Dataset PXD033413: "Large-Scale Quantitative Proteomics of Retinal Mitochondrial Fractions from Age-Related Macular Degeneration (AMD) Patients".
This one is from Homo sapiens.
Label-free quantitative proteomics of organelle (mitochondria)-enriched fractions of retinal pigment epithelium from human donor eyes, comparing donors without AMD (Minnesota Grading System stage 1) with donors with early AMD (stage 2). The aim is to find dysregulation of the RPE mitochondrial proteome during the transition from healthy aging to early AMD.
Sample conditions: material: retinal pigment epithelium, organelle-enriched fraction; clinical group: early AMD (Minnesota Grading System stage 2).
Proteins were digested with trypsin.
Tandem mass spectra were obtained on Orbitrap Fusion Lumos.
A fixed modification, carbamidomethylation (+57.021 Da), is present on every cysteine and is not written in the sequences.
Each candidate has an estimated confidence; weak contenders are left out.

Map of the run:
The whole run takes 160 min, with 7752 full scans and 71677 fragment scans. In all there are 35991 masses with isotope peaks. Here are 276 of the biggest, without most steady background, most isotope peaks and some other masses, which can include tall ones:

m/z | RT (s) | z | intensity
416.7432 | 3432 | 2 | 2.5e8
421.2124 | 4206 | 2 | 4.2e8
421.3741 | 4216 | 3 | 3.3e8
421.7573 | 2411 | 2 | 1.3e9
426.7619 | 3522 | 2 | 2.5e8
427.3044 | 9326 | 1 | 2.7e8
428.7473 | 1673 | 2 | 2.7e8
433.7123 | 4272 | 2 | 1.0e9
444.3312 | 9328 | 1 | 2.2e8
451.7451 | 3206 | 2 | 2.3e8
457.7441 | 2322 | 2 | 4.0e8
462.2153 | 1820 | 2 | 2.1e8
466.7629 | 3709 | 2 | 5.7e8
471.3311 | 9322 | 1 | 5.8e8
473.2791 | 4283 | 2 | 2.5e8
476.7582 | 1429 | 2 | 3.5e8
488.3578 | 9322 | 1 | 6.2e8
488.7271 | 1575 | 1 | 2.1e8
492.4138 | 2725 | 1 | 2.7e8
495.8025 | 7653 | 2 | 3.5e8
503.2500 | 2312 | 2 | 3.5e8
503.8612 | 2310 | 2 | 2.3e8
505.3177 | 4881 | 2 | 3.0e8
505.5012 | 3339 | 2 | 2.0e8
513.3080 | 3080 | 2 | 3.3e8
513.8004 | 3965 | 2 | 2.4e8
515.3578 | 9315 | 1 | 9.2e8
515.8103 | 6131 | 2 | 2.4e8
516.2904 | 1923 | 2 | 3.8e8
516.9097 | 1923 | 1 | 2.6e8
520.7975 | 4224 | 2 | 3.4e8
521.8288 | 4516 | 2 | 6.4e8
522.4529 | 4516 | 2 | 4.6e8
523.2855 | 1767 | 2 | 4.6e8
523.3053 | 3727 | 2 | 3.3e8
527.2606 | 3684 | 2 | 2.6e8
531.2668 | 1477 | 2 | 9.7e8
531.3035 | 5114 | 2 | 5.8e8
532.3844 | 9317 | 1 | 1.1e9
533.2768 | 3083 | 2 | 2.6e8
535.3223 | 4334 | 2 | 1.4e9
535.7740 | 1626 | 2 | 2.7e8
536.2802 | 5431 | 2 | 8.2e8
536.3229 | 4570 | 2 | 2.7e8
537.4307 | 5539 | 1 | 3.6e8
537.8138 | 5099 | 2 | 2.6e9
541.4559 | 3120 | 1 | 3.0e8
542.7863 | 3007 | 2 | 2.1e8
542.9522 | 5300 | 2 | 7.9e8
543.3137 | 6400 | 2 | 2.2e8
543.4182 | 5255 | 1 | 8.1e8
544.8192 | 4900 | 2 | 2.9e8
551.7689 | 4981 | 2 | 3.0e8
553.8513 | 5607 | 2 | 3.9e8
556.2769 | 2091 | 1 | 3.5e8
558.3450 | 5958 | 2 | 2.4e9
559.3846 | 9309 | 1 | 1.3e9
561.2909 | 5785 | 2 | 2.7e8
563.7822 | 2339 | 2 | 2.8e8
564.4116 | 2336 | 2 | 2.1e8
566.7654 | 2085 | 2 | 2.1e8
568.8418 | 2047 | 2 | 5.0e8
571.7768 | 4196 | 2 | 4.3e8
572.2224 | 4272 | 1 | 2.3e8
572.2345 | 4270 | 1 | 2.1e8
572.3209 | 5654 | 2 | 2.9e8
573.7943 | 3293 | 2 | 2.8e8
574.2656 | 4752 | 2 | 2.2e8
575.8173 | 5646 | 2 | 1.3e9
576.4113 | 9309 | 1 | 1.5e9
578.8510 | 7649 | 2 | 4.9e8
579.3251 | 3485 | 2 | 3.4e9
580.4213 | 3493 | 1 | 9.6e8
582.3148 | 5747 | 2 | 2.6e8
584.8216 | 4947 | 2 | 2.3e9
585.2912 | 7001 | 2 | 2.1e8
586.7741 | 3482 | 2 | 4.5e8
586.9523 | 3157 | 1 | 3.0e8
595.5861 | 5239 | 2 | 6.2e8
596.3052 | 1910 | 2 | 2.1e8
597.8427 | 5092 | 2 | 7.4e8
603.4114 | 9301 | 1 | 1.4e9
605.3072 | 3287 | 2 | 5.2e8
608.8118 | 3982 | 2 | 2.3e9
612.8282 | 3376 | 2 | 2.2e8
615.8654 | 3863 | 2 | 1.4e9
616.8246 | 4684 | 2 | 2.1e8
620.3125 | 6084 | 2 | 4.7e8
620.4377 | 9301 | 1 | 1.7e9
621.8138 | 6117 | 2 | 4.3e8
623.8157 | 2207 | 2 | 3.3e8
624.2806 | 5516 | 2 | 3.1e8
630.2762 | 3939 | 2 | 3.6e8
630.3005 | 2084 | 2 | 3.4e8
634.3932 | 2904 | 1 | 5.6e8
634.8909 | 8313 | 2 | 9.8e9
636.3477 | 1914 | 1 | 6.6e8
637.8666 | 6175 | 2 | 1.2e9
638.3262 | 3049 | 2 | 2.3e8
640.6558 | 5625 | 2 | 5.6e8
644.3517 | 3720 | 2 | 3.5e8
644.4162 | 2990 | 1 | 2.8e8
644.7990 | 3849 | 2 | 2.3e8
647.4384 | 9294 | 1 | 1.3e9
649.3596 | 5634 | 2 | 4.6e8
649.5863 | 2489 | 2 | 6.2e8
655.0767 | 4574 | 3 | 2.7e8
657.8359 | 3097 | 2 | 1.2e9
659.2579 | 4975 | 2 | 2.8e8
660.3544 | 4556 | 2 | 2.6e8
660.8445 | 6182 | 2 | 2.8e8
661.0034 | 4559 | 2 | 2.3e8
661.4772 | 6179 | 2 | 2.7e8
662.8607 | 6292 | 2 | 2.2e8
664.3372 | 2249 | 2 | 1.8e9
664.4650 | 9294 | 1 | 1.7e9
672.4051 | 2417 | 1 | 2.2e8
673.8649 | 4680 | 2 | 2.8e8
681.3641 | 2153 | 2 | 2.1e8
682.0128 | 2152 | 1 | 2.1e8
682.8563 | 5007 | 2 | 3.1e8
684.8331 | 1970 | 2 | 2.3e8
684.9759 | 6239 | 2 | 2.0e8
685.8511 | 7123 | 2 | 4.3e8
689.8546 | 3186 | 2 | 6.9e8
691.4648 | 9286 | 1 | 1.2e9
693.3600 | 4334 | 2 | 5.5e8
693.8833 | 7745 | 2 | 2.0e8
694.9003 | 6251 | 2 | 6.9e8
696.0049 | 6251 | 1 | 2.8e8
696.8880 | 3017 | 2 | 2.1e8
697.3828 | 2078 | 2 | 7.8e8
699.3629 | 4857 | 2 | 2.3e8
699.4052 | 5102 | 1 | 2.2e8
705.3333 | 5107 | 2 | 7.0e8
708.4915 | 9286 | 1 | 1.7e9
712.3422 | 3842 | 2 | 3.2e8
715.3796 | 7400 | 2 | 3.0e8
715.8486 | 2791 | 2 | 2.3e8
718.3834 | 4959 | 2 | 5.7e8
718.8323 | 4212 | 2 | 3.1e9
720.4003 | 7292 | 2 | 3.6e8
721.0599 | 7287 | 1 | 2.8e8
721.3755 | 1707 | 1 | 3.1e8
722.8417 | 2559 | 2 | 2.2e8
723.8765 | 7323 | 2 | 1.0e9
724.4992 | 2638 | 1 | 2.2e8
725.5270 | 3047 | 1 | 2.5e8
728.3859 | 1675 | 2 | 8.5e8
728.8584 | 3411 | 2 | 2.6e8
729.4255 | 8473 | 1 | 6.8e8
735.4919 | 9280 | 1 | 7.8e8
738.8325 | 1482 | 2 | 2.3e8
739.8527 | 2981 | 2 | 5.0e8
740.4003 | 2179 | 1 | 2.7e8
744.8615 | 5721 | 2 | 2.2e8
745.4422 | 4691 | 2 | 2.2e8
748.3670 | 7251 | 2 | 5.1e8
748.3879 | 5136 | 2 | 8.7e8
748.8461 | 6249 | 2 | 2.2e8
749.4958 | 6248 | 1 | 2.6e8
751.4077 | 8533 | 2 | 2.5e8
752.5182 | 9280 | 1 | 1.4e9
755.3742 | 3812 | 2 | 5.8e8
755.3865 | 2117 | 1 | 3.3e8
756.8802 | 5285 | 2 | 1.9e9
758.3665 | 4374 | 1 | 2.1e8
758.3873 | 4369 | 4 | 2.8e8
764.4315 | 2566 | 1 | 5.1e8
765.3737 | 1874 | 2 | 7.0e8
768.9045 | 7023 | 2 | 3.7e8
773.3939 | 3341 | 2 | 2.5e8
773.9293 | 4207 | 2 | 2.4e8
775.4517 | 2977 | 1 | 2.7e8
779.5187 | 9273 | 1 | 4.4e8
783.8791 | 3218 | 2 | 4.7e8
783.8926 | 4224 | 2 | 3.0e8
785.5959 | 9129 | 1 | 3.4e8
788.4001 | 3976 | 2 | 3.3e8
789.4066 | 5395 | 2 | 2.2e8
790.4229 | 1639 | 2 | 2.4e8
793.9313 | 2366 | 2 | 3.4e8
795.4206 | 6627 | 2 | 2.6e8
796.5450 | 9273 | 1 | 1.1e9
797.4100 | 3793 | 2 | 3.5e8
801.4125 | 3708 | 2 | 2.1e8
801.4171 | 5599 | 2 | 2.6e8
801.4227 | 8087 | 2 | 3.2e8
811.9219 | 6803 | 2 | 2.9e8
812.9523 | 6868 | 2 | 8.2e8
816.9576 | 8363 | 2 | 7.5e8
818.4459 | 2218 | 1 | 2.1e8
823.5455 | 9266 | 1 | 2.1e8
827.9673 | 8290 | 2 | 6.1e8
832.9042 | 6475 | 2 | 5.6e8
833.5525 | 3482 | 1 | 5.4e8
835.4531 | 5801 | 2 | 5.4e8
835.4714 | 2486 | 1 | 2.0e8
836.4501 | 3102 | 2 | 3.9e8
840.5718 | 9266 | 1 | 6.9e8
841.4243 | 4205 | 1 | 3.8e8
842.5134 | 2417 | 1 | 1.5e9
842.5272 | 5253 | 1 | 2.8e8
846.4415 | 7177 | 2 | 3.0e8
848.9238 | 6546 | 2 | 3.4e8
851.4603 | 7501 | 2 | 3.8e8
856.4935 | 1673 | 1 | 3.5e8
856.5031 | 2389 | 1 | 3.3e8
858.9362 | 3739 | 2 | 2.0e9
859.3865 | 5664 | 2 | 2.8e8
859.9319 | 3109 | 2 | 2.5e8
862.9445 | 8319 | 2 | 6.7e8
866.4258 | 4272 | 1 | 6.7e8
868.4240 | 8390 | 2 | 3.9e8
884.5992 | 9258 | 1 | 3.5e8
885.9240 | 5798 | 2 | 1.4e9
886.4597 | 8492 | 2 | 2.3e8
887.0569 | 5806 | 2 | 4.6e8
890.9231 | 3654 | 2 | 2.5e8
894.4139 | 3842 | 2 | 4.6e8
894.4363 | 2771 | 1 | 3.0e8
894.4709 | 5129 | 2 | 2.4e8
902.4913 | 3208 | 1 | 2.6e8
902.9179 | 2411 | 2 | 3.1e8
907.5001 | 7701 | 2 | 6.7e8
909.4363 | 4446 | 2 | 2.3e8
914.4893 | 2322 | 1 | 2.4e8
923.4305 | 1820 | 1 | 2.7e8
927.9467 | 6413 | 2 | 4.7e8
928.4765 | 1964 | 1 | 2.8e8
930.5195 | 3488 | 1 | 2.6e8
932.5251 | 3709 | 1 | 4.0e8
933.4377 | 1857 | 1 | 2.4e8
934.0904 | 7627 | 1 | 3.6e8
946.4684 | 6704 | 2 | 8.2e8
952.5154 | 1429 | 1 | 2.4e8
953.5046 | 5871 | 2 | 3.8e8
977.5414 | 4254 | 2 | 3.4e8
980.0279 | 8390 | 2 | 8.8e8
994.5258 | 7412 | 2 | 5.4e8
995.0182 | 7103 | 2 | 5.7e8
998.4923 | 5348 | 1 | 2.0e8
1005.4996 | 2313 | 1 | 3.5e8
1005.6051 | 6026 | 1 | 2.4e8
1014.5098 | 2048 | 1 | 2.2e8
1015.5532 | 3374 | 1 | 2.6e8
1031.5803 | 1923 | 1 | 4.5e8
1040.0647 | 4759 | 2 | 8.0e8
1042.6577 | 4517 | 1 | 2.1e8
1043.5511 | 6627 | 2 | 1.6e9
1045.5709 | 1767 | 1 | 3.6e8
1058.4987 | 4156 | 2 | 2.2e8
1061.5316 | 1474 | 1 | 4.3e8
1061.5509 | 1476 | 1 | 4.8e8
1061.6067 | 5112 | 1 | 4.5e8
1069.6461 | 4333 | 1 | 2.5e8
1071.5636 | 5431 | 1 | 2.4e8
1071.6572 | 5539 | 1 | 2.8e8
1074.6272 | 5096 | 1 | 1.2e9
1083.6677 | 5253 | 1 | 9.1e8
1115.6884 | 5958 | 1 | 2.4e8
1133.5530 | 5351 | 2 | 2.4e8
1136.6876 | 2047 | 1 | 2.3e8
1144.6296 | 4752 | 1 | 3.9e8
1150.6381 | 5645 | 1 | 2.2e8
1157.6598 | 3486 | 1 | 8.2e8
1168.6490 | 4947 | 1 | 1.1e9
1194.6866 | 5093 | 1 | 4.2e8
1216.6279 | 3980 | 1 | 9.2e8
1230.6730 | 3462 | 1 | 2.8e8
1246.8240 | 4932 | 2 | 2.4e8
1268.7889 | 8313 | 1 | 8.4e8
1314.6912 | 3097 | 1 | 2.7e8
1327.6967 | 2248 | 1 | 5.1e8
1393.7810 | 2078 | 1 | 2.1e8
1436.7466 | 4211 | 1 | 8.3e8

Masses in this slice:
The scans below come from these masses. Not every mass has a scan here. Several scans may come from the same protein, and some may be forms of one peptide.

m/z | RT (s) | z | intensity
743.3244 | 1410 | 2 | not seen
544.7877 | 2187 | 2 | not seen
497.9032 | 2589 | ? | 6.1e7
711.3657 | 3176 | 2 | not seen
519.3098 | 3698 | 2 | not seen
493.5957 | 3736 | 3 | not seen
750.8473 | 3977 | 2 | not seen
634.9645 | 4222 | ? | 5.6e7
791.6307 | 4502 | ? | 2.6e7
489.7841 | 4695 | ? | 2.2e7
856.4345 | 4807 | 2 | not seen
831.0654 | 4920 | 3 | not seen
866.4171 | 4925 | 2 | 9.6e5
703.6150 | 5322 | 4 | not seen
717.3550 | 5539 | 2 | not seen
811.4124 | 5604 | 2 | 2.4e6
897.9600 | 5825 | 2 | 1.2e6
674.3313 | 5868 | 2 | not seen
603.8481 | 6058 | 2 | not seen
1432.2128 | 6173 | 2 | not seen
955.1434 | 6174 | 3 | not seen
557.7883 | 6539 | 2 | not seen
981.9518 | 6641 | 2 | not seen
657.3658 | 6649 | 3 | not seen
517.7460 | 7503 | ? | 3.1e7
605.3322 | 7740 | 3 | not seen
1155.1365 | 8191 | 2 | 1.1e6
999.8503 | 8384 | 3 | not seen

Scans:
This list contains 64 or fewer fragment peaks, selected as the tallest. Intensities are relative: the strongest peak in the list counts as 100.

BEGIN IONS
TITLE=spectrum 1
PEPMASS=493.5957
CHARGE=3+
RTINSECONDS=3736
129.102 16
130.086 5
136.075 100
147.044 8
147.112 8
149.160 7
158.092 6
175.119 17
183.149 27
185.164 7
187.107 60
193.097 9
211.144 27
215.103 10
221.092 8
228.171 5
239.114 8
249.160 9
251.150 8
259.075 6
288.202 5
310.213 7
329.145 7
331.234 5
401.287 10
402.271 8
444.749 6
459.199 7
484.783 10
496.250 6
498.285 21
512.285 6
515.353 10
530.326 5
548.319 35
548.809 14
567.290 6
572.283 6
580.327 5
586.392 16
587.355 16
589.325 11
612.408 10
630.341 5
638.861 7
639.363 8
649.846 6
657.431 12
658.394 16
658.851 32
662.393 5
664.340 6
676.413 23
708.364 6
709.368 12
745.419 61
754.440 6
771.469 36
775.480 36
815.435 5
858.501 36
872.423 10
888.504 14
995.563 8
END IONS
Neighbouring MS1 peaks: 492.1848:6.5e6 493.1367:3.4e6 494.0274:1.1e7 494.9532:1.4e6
Annotation: 175.119 [y1 +R] | 496.250 [y4 +SYA] | 567.290 [y5 +A] | 664.340 [y6 +P] | 589.325 [y10++] | 638.861 [y11++ +V] | 815.435 [b7] | 158.092 [y1-NH3] | 580.327 [y10-H2O++] | 630.341 [y11-NH3++] | 136.075 [imm Y] | 639.363 [y11++ isotope]
First choice: DSVLRPFPASYAR (confident)
Probable second peptide in the scan: YGYTHLSAGELLR (3+, m/z 493.92): 221.092 [b2] | 288.202 [y2] | 401.287 [y3] | 530.326 [y4] | 745.419 [y7] | 858.501 [y8] | 995.563 [y9]

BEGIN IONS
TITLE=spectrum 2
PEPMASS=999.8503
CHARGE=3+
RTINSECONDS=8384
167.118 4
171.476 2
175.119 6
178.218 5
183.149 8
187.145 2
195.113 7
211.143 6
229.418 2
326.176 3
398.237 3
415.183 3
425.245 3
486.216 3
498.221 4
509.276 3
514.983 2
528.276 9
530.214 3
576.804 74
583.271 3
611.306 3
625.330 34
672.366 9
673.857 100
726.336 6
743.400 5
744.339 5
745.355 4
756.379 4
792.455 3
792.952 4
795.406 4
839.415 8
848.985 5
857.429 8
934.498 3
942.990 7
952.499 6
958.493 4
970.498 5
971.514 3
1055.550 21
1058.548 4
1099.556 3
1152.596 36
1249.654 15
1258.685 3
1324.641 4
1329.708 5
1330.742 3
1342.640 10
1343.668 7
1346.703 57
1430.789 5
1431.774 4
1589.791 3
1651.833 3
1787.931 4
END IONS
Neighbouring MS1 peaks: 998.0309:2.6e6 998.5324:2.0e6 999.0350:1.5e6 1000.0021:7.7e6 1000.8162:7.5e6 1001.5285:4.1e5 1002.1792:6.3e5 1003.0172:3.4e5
Annotation: 175.119 [y1 +R] | 672.366 [y6] | 743.400 [y7 +A] | 958.493 [y9 +SQ] | 1055.550 [y10 +P] | 528.276 [y10++] | 1152.596 [y11 +P] | 576.804 [y11++] | 1249.654 [y12 +P] | 625.330 [y12++] | 1346.703 [y13 +P] | 673.857 [y13++] | 744.339 [b7] | 857.429 [b8 +L] | 970.498 [b9 +L] | 1099.556 [b10 +E] | 1342.640 [b12 +QD] | 1651.833 [b15 +PLV] | 498.221 [b5-H2O] | 611.306 [b6-H2O] | 726.336 [b7-H2O] | 839.415 [b8-H2O] | 952.499 [b9-H2O] | 1324.641 [b12-H2O] | 187.145 [a2] | 167.118 [int PP-CO] | 183.149 [int PL-CO] | 195.113 [int PP] | 211.143 [int PL] | 415.183 [int LDGE] | 486.216 [int LEQD]
First choice: TLDGELDLLEQDPLVPPPPSQAPLSAER (fairly confident)

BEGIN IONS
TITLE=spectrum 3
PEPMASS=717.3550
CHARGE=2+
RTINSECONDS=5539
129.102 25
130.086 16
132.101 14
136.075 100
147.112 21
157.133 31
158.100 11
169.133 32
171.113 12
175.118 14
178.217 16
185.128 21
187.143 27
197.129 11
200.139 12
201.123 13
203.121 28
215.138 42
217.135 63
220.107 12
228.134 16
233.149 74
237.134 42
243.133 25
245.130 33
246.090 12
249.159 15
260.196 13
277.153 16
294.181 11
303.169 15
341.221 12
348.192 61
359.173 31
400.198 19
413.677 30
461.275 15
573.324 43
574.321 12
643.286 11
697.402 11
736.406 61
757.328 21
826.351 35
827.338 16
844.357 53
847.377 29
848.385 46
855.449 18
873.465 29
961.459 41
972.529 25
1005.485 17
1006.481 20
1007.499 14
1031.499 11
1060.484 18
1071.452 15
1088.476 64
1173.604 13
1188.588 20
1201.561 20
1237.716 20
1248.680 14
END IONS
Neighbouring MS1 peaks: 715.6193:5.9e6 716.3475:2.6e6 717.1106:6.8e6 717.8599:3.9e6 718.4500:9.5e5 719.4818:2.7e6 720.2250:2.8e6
Annotation: 132.101 [y1 +I] | 233.149 [y2 +T] | 237.134 [b2 +VH] | 400.198 [b3 +Y] | 643.286 [b5 +EN] | 757.328 [b6 +N] | 844.357 [b7 +S] | 1088.476 [b9 +PF] | 1201.561 [b10 +L] | 215.138 [y2-H2O] | 826.351 [b7-H2O] | 827.338 [b7-NH3] | 413.677 [b7-H2O++] | 1071.452 [b9-NH3] | 1060.484 [a9] | 136.075 [imm Y]
First choice: VHYENNSPFLTI (confident)

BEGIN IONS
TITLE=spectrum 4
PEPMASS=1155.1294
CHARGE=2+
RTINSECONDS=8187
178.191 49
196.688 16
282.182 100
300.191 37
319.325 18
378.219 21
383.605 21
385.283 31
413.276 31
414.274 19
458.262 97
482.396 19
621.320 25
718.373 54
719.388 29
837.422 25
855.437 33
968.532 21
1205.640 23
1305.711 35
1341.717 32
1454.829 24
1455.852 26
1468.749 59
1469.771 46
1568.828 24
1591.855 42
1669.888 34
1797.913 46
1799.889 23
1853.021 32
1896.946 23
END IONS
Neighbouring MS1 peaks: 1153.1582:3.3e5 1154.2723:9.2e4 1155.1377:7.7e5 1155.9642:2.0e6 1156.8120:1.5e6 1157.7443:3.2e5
Annotation: 458.262 [y4] | 621.320 [y5 +Y] | 718.373 [y6 +P] | 855.437 [y7 +H] | 968.532 [y8 +L] | 1305.711 [y11 +THV] | 1468.749 [y12 +Y] | 1797.913 [y15 +ETV] | 300.191 [b3 +ISV] | 413.276 [b4 +I] | 1341.717 [b12] | 1454.829 [b13 +L] | 1591.855 [b14 +H] | 837.422 [y7-H2O] | 282.182 [b3-H2O] | 385.283 [a4]
First choice: ISVIVETVYTHVLHPYPTQI (confident)

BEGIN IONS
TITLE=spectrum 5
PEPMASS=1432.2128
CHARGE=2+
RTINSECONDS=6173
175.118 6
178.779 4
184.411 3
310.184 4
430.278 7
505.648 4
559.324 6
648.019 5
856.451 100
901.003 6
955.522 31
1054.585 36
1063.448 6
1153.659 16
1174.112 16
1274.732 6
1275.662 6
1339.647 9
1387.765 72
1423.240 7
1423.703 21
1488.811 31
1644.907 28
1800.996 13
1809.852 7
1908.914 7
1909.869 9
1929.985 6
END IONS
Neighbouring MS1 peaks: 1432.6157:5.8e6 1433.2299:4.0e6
Annotation: 175.118 [y1 +R] | 430.278 [y4 +ALA] | 559.324 [y5 +E] | 856.451 [y8 +PAE] | 955.522 [y9 +V] | 1054.585 [y10 +V] | 1153.659 [y11 +V] | 1387.765 [y13 +PH] | 1488.811 [y14 +T] | 1644.907 [y16 +GV] | 1800.996 [y18 +GV] | 901.003 [y18++] | 1174.112 [y23++] | 1063.448 [b11] | 1809.852 [b19] | 1908.914 [b20 +V] | 1423.703 [prec-NH3++]
First choice: SVGASDGSSWEGVGVTPHVVVPAEEALAR (fairly confident)

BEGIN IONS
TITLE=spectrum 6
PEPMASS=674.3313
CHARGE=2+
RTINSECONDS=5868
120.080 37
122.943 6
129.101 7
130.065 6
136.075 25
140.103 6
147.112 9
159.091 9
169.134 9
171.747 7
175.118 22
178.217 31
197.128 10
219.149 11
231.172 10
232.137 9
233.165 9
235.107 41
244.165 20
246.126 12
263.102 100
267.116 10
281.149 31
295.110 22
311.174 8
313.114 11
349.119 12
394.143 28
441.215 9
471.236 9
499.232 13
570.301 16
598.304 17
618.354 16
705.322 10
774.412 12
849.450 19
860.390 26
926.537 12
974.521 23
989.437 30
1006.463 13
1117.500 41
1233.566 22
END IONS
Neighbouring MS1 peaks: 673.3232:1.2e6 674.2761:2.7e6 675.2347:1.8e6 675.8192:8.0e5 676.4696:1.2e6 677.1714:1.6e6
Annotation: 231.172 [y2 +VI] | 849.450 [y7] | 499.232 [b4] | 598.304 [b5 +V] | 860.390 [b7 +FD] | 989.437 [b8 +E] | 1117.500 [b9 +Q] | 471.236 [y4-NH3] | 219.149 [a2] | 120.080 [imm F]
First choice: FVDHVFDEQVI (confident)

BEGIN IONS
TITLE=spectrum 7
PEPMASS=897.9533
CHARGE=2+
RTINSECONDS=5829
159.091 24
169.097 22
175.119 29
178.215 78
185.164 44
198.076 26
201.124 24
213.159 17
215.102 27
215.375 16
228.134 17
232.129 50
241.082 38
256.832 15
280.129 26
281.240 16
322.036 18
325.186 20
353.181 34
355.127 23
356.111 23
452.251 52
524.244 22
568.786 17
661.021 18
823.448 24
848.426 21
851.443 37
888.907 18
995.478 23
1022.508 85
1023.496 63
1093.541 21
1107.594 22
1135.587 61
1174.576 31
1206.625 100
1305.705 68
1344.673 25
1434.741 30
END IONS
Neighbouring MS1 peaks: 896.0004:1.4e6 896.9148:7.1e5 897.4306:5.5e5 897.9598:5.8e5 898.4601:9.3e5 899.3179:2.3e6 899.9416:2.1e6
Annotation: 232.129 [y2 +NV] | 848.426 [y15++] | 213.159 [b2 +VI] | 851.443 [b7] | 1022.508 [b9 +GN] | 1135.587 [b10 +I] | 1206.625 [b11 +A] | 1305.705 [b12 +V] | 1434.741 [b13 +E] | 215.102 [y2-NH3] | 185.164 [a2] | 823.448 [a7] | 1107.594 [a10] | 228.134 [int NI] | 159.091 [imm W]
First choice: VIEVSHWGNIAVEENV (confident)

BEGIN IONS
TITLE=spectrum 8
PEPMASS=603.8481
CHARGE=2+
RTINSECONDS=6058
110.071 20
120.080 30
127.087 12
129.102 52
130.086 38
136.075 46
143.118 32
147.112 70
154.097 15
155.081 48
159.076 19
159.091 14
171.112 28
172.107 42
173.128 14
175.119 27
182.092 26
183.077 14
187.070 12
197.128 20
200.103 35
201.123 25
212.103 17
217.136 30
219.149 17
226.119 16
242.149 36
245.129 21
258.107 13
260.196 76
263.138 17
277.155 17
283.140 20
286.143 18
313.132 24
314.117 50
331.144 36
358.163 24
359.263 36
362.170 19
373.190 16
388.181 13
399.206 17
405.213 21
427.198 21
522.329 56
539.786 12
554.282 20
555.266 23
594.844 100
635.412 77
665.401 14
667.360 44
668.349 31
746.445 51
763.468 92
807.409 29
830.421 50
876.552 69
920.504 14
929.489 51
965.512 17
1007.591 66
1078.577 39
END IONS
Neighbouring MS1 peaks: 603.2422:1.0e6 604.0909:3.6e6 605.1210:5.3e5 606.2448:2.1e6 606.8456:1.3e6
Annotation: 147.112 [y1 +K] | 260.196 [y2 +L] | 359.263 [y3 +V] | 522.329 [y4 +Y] | 635.412 [y5 +L] | 763.468 [y6 +Q] | 876.552 [y7 +L] | 1007.591 [y8 +M] | 200.103 [b2 +QA] | 331.144 [b3 +M] | 129.102 [y1-H2O] | 130.086 [y1-NH3] | 746.445 [y6-NH3] | 182.092 [b2-H2O] | 183.077 [b2-NH3] | 313.132 [b3-H2O] | 314.117 [b3-NH3] | 427.198 [b4-NH3] | 667.360 [b6-H2O] | 668.349 [b6-NH3] | 830.421 [b7-H2O] | 929.489 [b8-H2O] | 172.107 [a2] | 594.844 [prec-H2O++] | 217.136 [int ML-CO] | 242.149 [int LQ] | 245.129 [int ML] | 263.138 [int YV] | 277.155 [int LY] | 373.190 [int MLQ] | 405.213 [int QLY] | 136.075 [imm Y]
First choice: QAMLQLYVLK (confident)

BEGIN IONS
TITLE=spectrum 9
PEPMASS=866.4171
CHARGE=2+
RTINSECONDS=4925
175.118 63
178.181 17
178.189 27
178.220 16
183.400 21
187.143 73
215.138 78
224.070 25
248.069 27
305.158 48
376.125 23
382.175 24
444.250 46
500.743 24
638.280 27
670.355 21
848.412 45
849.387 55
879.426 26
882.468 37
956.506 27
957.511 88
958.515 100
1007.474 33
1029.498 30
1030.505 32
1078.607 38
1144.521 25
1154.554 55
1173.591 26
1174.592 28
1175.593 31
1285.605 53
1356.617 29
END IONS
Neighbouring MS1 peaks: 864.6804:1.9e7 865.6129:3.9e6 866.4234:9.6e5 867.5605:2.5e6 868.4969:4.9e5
Annotation: none made
First choice: no peptide assigned

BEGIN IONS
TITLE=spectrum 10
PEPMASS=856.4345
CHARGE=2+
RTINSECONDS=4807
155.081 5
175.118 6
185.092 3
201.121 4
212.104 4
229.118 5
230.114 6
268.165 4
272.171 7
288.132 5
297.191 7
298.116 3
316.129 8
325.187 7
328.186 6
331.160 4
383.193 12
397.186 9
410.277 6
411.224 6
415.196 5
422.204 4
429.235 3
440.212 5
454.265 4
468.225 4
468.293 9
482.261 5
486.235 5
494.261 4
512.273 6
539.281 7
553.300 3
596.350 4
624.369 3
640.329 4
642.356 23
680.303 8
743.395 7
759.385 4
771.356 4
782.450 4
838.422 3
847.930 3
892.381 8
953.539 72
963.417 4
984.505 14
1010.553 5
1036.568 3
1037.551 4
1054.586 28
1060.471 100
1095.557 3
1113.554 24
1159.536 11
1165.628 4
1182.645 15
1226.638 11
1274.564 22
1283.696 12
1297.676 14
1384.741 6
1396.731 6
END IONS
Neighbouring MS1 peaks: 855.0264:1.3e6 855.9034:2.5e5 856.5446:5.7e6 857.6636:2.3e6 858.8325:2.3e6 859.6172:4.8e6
Annotation: 175.118 [y1 +R] | 272.171 [y2 +P] | 468.293 [y4 +PV] | 596.350 [y5 +Q] | 782.450 [y7 +SV] | 984.505 [y9 +SD] | 1113.554 [y10 +E] | 1226.638 [y11 +I] | 1297.676 [y12 +A] | 1396.731 [y13 +V] | 316.129 [b2 +EW] | 415.196 [b3 +V] | 486.235 [b4 +A] | 1095.557 [y10-H2O] | 640.329 [y12-H2O++] | 298.116 [b2-H2O] | 397.186 [b3-H2O] | 468.225 [b4-H2O] | 288.132 [a2] | 847.930 [prec-NH3++] | 325.187 [int VQP]
First choice: EWVAIESDSVQPVPR (confident)
Probable second peptide in the scan: LDVTTQTPLTPEQLR (2+, m/z 856.46): 229.118 [b2] | 328.186 [b3] | 429.235 [b4] | 642.356 [y5] | 759.385 [b7] | 953.539 [y8] | 1054.586 [y9] | 1182.645 [y10] | 1283.696 [y11] | 1384.741 [y12]

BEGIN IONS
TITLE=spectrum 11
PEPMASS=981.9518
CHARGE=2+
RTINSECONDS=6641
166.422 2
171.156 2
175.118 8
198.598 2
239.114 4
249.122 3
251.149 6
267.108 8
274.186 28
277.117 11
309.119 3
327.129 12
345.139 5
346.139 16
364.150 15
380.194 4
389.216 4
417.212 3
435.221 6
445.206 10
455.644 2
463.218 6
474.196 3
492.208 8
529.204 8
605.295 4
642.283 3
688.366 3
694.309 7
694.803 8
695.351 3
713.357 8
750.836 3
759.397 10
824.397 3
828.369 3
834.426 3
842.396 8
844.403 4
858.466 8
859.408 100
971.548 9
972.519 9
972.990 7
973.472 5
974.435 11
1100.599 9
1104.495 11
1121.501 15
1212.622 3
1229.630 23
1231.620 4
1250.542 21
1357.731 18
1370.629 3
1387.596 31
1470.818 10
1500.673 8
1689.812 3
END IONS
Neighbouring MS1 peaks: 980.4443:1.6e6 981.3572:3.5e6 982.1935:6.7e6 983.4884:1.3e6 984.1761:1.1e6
Annotation: 175.118 [y1 +R] | 859.408 [y6] | 974.435 [y7 +D] | 1121.501 [y8 +F] | 1250.542 [y9 +E] | 1387.596 [y10 +H] | 694.309 [y10++] | 1500.673 [y11 +I] | 750.836 [y11++] | 277.117 [b2 +FE] | 364.150 [b3 +S] | 463.218 [b4 +V] | 713.357 [b6 +IH] | 842.396 [b7 +E] | 1104.495 [b9 +FD] | 346.139 [b3-H2O] | 445.206 [b4-H2O] | 695.351 [b6-H2O] | 824.397 [b7-H2O] | 249.122 [a2] | 435.221 [a4] | 239.114 [int HE-CO] | 251.149 [int IH] | 267.108 [int HE] | 380.194 [int IHE] | 529.204 [int HEFD]
First choice: FESVIHEFDPYFNYR (confident)

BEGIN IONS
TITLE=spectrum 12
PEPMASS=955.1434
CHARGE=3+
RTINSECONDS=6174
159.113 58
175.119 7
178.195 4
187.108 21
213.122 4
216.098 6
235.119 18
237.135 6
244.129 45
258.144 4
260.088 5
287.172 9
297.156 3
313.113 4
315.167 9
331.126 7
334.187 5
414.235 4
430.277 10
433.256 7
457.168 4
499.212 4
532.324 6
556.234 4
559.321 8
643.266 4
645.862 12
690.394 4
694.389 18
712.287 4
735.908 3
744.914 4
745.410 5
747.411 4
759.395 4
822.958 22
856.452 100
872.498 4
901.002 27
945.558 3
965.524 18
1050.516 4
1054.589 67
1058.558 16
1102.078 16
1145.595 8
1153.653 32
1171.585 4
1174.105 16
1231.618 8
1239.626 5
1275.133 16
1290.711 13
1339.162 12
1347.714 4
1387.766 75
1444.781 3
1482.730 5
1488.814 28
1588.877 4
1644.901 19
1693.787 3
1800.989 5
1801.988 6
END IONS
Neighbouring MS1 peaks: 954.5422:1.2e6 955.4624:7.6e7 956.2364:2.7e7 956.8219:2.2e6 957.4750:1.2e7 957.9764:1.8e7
Same neutral mass as scan 5, in a different charge state and at about the same time. The peaks in common include that scan's y10, y11, y13, y14, y16, y18, y18++ and y23++.
Annotation: 175.119 [y1 +R] | 430.277 [y4 +ALA] | 559.321 [y5 +E] | 759.395 [y7 +AE] | 856.452 [y8 +P] | 1054.589 [y10 +VV] | 1153.653 [y11 +V] | 1290.711 [y12 +H] | 645.862 [y12++] | 1387.766 [y13 +P] | 694.389 [y13++] | 1488.814 [y14 +T] | 744.914 [y14++] | 1644.901 [y16 +GV] | 822.958 [y16++] | 872.498 [y17++ +V] | 1800.989 [y18 +G] | 901.002 [y18++] | 965.524 [y19++ +E] | 1058.558 [y20++ +W] | 1102.078 [y21++ +S] | 1145.595 [y22++ +S] | 1174.105 [y23++ +G] | 1231.618 [y24++ +D] | 1275.133 [y25++ +S] | 1339.162 [y27++ +GA] | 187.108 [b2 +SV] | 244.129 [b3 +G] | 315.167 [b4 +A] | 735.908 [y14-H2O++] | 297.156 [b4-H2O] | 499.212 [b6-H2O] | 556.234 [b7-H2O] | 643.266 [b8-H2O] | 159.113 [a2] | 287.172 [a4] | 216.098 [int GAS] | 235.119 [int PH] | 237.135 [int HV] | 258.144 [int GVT] | 260.088 [int SDG] | 331.126 [int GASD] | 334.187 [int PHV] | 433.256 [int PHVV] | 532.324 [int PHVVV] | 745.410 [y14++ isotope] | 1801.988 [y18 isotope]
First choice: SVGASDGSSWEGVGVTPHVVVPAEEALAR (confident)

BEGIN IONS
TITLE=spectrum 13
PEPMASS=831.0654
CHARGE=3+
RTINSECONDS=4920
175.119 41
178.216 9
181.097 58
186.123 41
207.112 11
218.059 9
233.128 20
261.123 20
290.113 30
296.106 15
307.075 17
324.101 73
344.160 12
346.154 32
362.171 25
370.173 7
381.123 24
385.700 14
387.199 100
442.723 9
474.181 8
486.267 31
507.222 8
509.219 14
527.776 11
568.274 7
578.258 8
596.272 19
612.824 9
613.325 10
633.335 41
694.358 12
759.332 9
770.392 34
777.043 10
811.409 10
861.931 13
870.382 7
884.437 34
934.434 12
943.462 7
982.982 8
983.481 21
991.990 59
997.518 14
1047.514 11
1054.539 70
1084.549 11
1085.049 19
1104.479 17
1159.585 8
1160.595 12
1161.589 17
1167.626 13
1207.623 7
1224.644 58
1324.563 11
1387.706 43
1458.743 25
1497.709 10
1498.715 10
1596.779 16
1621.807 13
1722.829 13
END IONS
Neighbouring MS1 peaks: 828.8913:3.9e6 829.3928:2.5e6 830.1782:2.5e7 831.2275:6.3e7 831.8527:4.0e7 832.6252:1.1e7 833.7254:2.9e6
Annotation: 175.119 [y1 +R] | 387.199 [y3 +PD] | 486.267 [y4 +V] | 633.335 [y5 +F] | 770.392 [y6 +H] | 385.700 [y6++] | 884.437 [y7 +N] | 442.723 [y7++] | 997.518 [y8 +L] | 1054.539 [y9 +G] | 527.776 [y9++] | 1167.626 [y10 +L] | 1224.644 [y11 +G] | 612.824 [y11++] | 1387.706 [y12 +Y] | 694.358 [y12++] | 1458.743 [y13 +A] | 1621.807 [y14 +Y] | 811.409 [y14++] | 861.931 [y15++ +T] | 943.462 [y16++ +Y] | 991.990 [y17++ +P] | 1084.549 [y19++ +GK] | 324.101 [b2 +YC] | 381.123 [b3 +G] | 509.219 [b4 +K] | 870.382 [b7 +PYT] | 1104.479 [b9 +YA] | 1324.563 [b11 +YG] | 370.173 [y3-NH3] | 1207.623 [y11-NH3] | 982.982 [y17-H2O++] | 983.481 [y17-NH3++] | 1047.514 [y18-NH3++] | 296.106 [a2] | 186.123 [int GK] | 218.059 [int CG] | 233.128 [int PY-CO] | 261.123 [int PY] | 344.160 [int PYT-H2O] | 346.154 [int CGK] | 362.171 [int PYT] | 596.272 [int PYTYA] | 759.332 [int PYTYAY] | 613.325 [y11++ isotope] | 1085.049 [y19++ isotope]
First choice: YCGKPYTYAYGLGLNHFVPDR (confident)

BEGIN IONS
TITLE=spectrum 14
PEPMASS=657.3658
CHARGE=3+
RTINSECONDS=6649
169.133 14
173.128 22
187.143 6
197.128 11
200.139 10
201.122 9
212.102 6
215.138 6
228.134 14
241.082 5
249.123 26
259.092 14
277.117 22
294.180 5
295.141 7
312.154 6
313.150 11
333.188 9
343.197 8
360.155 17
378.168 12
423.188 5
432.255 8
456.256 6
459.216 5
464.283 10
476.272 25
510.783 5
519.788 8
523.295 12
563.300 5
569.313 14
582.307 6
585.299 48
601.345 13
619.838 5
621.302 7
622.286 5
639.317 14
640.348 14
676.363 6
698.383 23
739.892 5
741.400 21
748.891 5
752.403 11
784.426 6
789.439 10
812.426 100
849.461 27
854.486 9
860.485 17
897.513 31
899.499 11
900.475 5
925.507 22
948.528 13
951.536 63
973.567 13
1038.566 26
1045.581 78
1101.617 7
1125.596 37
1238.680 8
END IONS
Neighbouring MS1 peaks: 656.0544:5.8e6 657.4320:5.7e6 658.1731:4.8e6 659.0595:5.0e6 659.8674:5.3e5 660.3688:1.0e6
Annotation: 294.180 [y2 +FK] | 464.283 [y4 +GL] | 601.345 [y5 +H] | 849.461 [y7 +TF] | 948.528 [y8 +V] | 1045.581 [y9 +P] | 523.295 [y9++] | 456.256 [b4] | 585.299 [b5 +E] | 698.383 [b6 +I] | 812.426 [b7 +N] | 925.507 [b8 +I] | 784.426 [a7] | 897.513 [a8] | 582.307 [int PVTFH]
First choice: RAEVEINIPVTFHGLFK (confident)

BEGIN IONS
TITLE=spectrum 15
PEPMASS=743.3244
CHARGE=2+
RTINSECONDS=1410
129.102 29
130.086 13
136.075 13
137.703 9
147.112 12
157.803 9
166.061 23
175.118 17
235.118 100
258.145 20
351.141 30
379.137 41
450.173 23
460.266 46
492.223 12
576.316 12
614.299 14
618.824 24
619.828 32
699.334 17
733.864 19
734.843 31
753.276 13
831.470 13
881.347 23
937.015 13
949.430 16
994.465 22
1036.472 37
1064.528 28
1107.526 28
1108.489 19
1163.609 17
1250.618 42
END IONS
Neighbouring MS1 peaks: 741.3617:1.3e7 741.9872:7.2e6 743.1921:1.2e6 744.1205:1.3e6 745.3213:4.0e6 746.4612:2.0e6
Annotation: 147.112 [y1 +K] | 492.223 [y4 +SEE] | 949.430 [y8] | 1036.472 [y9 +S] | 1107.526 [y10 +A] | 379.137 [b4] | 450.173 [b5 +A] | 753.276 [b8 +STD] | 881.347 [b9 +Q] | 129.102 [y1-H2O] | 130.086 [y1-NH3] | 258.145 [y2-H2O] | 351.141 [a4]
First choice: SN[Ammonia-loss]GHASTDQLSEEK (leaning)

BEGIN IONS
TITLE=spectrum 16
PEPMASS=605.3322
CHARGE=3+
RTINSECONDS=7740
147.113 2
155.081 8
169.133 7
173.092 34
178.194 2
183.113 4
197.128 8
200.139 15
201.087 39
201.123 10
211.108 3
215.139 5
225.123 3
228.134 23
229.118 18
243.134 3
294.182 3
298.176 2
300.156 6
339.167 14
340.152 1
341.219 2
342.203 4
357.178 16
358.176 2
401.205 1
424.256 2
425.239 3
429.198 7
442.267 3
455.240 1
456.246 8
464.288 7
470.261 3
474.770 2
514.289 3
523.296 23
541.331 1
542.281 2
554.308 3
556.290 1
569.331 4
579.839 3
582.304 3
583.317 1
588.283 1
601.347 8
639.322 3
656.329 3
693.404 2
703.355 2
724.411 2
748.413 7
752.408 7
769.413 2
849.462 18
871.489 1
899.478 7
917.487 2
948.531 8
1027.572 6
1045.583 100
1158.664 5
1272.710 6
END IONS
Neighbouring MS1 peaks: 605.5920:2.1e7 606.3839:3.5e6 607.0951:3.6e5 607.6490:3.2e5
Compared with scan 14, the neutral mass is about 156.10 Da lighter. Shared peaks include scan 14's y2, y4, y5, y7, y8, y9 and y9++. Moved by the same mass: scan 14's b4 to 300.156 (b3 here), b5 to 429.198 (b4 here), b6 to 542.281 (b5 here), b7 to 656.329 (b6 here), b8 to 769.413 (b7 here).
Annotation: 147.113 [y1 +K] | 294.182 [y2 +F] | 464.288 [y4 +GL] | 601.347 [y5 +H] | 748.413 [y6 +F] | 849.462 [y7 +T] | 425.239 [y7++] | 948.531 [y8 +V] | 474.770 [y8++] | 1045.583 [y9 +P] | 523.296 [y9++] | 1158.664 [y10 +I] | 579.839 [y10++] | 1272.710 [y11 +N] | 693.404 [y12++ +I] | 201.087 [b2 +AE] | 300.156 [b3 +V] | 429.198 [b4 +E] | 542.281 [b5 +I] | 656.329 [b6 +N] | 769.413 [b7 +I] | 1027.572 [y9-H2O] | 514.289 [y9-H2O++] | 173.092 [a2] | 401.205 [a4] | 169.133 [int PV-CO] | 183.113 [int VT-H2O] | 197.128 [int PV] | 200.139 [int IN-CO] | 201.123 [int VT] | 211.108 [int EV-H2O] | 215.139 [int EI-CO] | 225.123 [int EI-H2O] | 228.134 [int IN] | 229.118 [int EV] | 243.134 [int EI] | 298.176 [int PVT] | 339.167 [int EIN-H2O] | 341.219 [int INI] | 342.203 [int VEI] | 357.178 [int EIN] | 424.256 [int NIPV] | 455.240 [int FHGL] | 456.246 [int VEIN] | 470.261 [int EINI] | 582.304 [int PVTFH] | 639.322 [int PVTFHG]
First choice: AEVEINIPVTFHGLFK (confident)

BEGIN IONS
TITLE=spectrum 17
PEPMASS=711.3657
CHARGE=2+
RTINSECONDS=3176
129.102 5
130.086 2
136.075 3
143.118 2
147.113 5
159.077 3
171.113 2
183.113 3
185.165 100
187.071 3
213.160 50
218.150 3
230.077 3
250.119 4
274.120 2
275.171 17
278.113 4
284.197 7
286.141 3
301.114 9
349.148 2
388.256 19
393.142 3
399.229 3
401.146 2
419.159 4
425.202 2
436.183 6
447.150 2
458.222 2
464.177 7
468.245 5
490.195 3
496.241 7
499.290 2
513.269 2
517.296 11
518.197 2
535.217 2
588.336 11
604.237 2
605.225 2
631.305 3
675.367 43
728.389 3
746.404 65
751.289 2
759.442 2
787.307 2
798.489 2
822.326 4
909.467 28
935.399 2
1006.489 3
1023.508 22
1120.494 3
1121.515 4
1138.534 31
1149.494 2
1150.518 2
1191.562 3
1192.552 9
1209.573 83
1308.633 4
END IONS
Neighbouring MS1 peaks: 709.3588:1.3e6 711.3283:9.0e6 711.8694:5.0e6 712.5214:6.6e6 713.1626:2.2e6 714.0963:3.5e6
Annotation: 147.113 [y1 +K] | 218.150 [y2 +A] | 275.171 [y3 +G] | 388.256 [y4 +L] | 517.296 [y5 +E] | 588.336 [y6 +A] | 675.367 [y7 +S] | 746.404 [y8 +A] | 909.467 [y9 +Y] | 1023.508 [y10 +N] | 1138.534 [y11 +D] | 1209.573 [y12 +A] | 1308.633 [y13 +V] | 213.160 [b2 +LV] | 284.197 [b3 +A] | 513.269 [b5 +DN] | 129.102 [y1-H2O] | 130.086 [y1-NH3] | 499.290 [y5-H2O] | 728.389 [y8-H2O] | 1006.489 [y10-NH3] | 1121.515 [y11-NH3] | 1191.562 [y12-H2O] | 1192.552 [y12-NH3] | 496.241 [b5-NH3] | 185.165 [a2] | 143.118 [int VA-CO] | 159.077 [int AS] | 171.113 [int VA] | 187.071 [int AD] | 230.077 [int DN] | 250.119 [int NY-CO] | 278.113 [int NY] | 286.141 [int VAD] | 301.114 [int ADN] | 349.148 [int NYA] | 393.142 [int DNY] | 436.183 [int NYAS] | 464.177 [int ADNY] | 136.075 [imm Y]
First choice: LVADNYASAELGAK (confident)

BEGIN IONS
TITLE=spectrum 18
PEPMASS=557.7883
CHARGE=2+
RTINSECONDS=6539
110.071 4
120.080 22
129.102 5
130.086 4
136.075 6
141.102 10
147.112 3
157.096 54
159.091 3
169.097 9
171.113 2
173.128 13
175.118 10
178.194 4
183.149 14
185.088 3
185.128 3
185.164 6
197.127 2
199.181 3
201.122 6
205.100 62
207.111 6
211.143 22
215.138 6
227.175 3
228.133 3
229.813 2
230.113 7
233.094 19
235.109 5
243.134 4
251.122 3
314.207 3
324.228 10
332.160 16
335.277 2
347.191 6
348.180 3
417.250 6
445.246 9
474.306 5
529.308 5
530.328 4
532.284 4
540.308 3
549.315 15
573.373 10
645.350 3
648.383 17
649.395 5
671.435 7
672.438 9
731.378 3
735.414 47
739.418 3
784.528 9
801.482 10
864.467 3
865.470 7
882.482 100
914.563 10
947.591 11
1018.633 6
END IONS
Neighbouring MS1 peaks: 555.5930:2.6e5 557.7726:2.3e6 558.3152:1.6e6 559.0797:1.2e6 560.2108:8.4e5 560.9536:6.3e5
Annotation: 175.118 [y1 +R] | 549.315 [y4 +NLF] | 648.383 [y5 +V] | 735.414 [y6 +S] | 882.482 [y7 +F] | 233.094 [b2 +TM] | 532.284 [y4-NH3] | 864.467 [y7-H2O] | 205.100 [a2] | 207.111 [int FS-CO] | 228.133 [int NL] | 235.109 [int FS] | 120.080 [imm F]
First choice: TMFSVNLFR (confident)

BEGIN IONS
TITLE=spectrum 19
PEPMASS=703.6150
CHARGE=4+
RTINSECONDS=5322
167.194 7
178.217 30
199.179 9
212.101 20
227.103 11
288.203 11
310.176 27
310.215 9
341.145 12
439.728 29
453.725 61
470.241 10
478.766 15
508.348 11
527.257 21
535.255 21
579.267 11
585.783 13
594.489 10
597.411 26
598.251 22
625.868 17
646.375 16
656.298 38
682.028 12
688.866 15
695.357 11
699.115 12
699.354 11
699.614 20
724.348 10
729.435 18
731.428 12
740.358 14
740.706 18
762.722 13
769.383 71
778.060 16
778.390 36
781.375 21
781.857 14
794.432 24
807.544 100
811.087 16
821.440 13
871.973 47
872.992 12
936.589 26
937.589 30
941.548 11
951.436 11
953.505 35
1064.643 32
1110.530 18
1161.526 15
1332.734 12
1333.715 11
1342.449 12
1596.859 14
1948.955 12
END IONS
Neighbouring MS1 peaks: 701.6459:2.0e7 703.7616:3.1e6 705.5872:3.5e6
Annotation: 310.176 [y2 +YK] | 625.868 [y11++] | 821.440 [y14++ +YLD] | 871.973 [y15++ +T] | 953.505 [y16++ +Y] | 527.257 [b5] | 656.298 [b6 +E] | 769.383 [b7 +L] | 453.725 [b8++ +H] | 535.255 [b9++ +Y] | 585.783 [b10++ +T] | 781.375 [b13++ +YLD] | 740.358 [b19+++] | 778.060 [b20+++ +I] | 811.087 [b21+++ +V] | 699.115 [prec-H2O++++] | 699.354 [prec-NH3++++] | 778.390 [b20+++ isotope]
First choice: SRAPDELHYTYLDTFGRPVIVAYK (fairly confident)

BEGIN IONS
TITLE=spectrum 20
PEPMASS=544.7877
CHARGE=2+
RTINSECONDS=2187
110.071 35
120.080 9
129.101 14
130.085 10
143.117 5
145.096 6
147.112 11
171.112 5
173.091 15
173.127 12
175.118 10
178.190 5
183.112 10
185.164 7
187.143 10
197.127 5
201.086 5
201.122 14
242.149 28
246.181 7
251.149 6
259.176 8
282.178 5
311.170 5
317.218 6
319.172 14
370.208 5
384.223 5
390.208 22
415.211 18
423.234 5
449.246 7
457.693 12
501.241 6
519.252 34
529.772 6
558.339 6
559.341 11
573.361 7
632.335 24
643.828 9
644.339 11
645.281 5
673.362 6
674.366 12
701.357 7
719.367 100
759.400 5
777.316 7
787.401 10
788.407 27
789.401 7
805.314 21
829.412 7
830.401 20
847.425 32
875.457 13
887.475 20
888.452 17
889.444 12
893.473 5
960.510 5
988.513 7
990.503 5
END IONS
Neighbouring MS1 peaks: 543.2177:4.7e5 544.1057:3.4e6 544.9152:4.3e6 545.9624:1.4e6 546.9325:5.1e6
Annotation: 175.118 [y1 +R] | 319.172 [y3 +SG] | 390.208 [y4 +A] | 519.252 [y5 +E] | 632.335 [y6 +L] | 719.367 [y7 +S] | 847.425 [y8 +Q] | 960.510 [y9 +L] | 242.149 [b3 +AGL] | 370.208 [b4 +Q] | 501.241 [y5-H2O] | 701.357 [y7-H2O] | 829.412 [y8-H2O] | 830.401 [y8-NH3] | 415.211 [y8-H2O++] | 143.117 [int GL-CO] | 171.112 [int GL] | 173.091 [int EA-CO] | 173.127 [int SL-CO] | 183.112 [int SL-H2O] | 201.086 [int EA] | 201.122 [int SL]
First choice: AGLQSLEASGR (confident)

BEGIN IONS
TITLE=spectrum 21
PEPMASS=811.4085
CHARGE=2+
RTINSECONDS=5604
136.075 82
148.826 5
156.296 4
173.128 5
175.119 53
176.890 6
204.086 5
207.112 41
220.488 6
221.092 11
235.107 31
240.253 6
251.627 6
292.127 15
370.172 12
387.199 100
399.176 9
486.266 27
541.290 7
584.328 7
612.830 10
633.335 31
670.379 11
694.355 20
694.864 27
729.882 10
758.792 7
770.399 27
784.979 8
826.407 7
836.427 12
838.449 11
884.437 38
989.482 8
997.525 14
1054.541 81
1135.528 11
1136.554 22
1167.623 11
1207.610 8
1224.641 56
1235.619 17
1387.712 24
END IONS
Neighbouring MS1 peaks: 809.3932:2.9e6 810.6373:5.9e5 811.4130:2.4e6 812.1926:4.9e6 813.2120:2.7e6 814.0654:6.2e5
Compared with scan 13, the neutral mass is about 869.37 Da lighter. Recurring here: scan 13's y7, y8, y9, y10, y11, y11++, y12 and y12++. Moved by the same mass: scan 13's b9 to 235.107 (b2 here).
Annotation: 175.119 [y1 +R] | 387.199 [y3 +PD] | 486.266 [y4 +V] | 633.335 [y5 +F] | 770.399 [y6 +H] | 884.437 [y7 +N] | 997.525 [y8 +L] | 1054.541 [y9 +G] | 1167.623 [y10 +L] | 1224.641 [y11 +G] | 612.830 [y11++] | 1387.712 [y12 +Y] | 694.355 [y12++] | 729.882 [y13++ +A] | 235.107 [b2 +YA] | 989.482 [b9] | 1136.554 [b10 +F] | 1235.619 [b11 +V] | 1207.610 [y11-NH3] | 207.112 [a2] | 370.172 [a3] | 221.092 [int YG] | 292.127 [int AYG] | 399.176 [int NHF] | 136.075 [imm Y]
First choice: YAYGLGLNHFVPDR (confident)

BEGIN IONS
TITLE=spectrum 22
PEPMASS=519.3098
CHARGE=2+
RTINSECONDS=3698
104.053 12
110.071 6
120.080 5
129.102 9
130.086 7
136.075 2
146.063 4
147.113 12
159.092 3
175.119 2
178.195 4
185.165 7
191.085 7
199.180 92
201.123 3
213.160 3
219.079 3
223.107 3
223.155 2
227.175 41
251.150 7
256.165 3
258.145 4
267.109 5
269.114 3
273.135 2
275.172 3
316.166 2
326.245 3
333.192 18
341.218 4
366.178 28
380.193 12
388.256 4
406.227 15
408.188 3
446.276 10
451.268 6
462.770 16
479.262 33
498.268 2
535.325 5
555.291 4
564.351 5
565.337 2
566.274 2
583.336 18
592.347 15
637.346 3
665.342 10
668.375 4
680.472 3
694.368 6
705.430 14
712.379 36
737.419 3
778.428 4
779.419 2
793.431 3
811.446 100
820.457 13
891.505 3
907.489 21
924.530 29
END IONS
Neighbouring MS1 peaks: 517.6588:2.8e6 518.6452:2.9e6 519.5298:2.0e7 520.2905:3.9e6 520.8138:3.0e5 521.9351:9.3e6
Annotation: 147.113 [y1 +K] | 333.192 [y2 +W] | 446.276 [y3 +I] | 583.336 [y4 +H] | 712.379 [y5 +E] | 811.446 [y6 +V] | 406.227 [y6++] | 924.530 [y7 +L] | 462.770 [y7++] | 227.175 [b2 +LL] | 326.245 [b3 +V] | 592.347 [b5 +EH] | 705.430 [b6 +I] | 891.505 [b7 +W] | 129.102 [y1-H2O] | 130.086 [y1-NH3] | 316.166 [y2-NH3] | 694.368 [y5-H2O] | 793.431 [y6-H2O] | 199.180 [a2] | 564.351 [a5] | 185.165 [int LV-CO] | 213.160 [int LV] | 223.155 [int HI-CO] | 251.150 [int HI] | 267.109 [int EH] | 366.178 [int VEH] | 380.193 [int EHI] | 479.262 [int LVEH] | 566.274 [int EHIW] | 110.071 [imm H] | 159.092 [imm W]
First choice: LLVEHIWK (confident)

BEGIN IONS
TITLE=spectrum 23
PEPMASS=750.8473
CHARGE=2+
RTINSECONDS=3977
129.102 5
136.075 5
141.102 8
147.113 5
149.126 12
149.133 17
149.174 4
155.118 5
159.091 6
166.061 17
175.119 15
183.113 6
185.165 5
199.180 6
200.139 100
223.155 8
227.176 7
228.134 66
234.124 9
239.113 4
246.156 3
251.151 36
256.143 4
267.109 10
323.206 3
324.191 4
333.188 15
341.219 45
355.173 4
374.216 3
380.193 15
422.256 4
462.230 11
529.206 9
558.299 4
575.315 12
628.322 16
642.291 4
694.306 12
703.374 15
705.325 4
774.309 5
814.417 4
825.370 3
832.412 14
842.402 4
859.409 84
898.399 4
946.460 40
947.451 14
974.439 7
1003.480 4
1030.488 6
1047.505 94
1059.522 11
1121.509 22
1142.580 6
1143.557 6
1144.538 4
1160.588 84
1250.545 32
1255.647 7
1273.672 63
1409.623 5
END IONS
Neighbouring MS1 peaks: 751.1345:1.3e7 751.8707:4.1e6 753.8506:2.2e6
Against scan 11, this peptide measures about 462.21 Da lighter. Shared peaks include that scan's y1, y6, y7, y8, y9 and y10++. Moved by the same mass: scan 11's b6 to 251.151 (b2 here), b7 to 380.193 (b3 here), b9 to 642.291 (b5 here).
Annotation: 175.119 [y1 +R] | 859.409 [y6] | 974.439 [y7 +D] | 1121.509 [y8 +F] | 1250.545 [y9 +E] | 694.306 [y10++ +H] | 251.151 [b2 +IH] | 380.193 [b3 +E] | 642.291 [b5 +FD] | 223.155 [a2] | 529.206 [int HEFD] | 136.075 [imm Y]
First choice: IHEFDPYFNYR (confident)

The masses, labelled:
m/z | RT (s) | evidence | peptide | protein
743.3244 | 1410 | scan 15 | SN[Ammonia-loss]GHASTDQLSEEK (uncertain) | RAB27A, if the peptide is right
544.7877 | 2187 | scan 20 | AGLQSLEASGR | TOM1
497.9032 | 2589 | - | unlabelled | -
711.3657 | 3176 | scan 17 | LVADNYASAELGAK | RBP3
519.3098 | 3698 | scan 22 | LLVEHIWK | RBP3
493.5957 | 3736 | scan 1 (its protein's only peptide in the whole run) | DSVLRPFPASYAR | PARP16 (rests on one peptide)
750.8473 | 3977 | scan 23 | IHEFDPYFNYR | STT3A
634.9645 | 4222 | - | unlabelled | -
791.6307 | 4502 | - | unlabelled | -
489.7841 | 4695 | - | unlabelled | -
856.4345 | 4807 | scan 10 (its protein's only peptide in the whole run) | EWVAIESDSVQPVPR | CNDP1 (rests on one peptide)
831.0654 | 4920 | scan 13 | YCGKPYTYAYGLGLNHFVPDR | RPE65
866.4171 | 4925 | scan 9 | unlabelled | -
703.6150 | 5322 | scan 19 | SRAPDELHYTYLDTFGRPVIVAYK | RPN1
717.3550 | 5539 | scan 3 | VHYENNSPFLTI | RPN1
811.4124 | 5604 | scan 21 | YAYGLGLNHFVPDR | RPE65
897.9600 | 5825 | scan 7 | VIEVSHWGNIAVEENV | RPN1
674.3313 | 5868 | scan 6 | FVDHVFDEQVI | RPN1
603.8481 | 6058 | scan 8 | QAMLQLYVLK | STRIP2
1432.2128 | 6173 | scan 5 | SVGASDGSSWEGVGVTPHVVVPAEEALAR | RBP3
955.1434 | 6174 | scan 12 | SVGASDGSSWEGVGVTPHVVVPAEEALAR | RBP3
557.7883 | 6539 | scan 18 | TMFSVNLFR | PPP2R5D
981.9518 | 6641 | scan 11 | FESVIHEFDPYFNYR | STT3A
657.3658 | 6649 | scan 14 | RAEVEINIPVTFHGLFK | RPE65
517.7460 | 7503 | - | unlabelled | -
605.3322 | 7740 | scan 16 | AEVEINIPVTFHGLFK | RPE65
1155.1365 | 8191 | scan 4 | ISVIVETVYTHVLHPYPTQI | RPN1
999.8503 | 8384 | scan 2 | TLDGELDLLEQDPLVPPPPSQAPLSAER | STRIP2

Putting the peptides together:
- Scans 2 and 8: 2 peptides of Striatin-interacting protein 2 (STRIP2, Q9ULQ0). These scans cover residues 384-411 and 702-711 of its 834 residues.
- Scans 3, 4, 6, 7 and 19: 5 peptides of Dolichyl-diphosphooligosaccharide--protein glycosyltransferase subunit 1 (RPN1, P04843). These scans cover residues 127-146, 216-227, 233-248, 355-365 and 390-413 of its 607 residues.
- Scans 5, 12, 17 and 22: 3 peptides of Retinol-binding protein 3 (RBP3, P10745). These scans cover residues 947-960, 1062-1069 and 1197-1225 of its 1247 residues.
- Scans 11 and 23: 2 peptides of Dolichyl-diphosphooligosaccharide--protein glycosyltransferase subunit STT3A (STT3A, P46977). These scans cover residues 41-55 of its 705 residues.
- Scans 13, 14, 16 and 21: 4 peptides of Retinoid isomerohydrolase (RPE65, Q16518). These scans cover residues 426-446 and 515-531 of its 533 residues.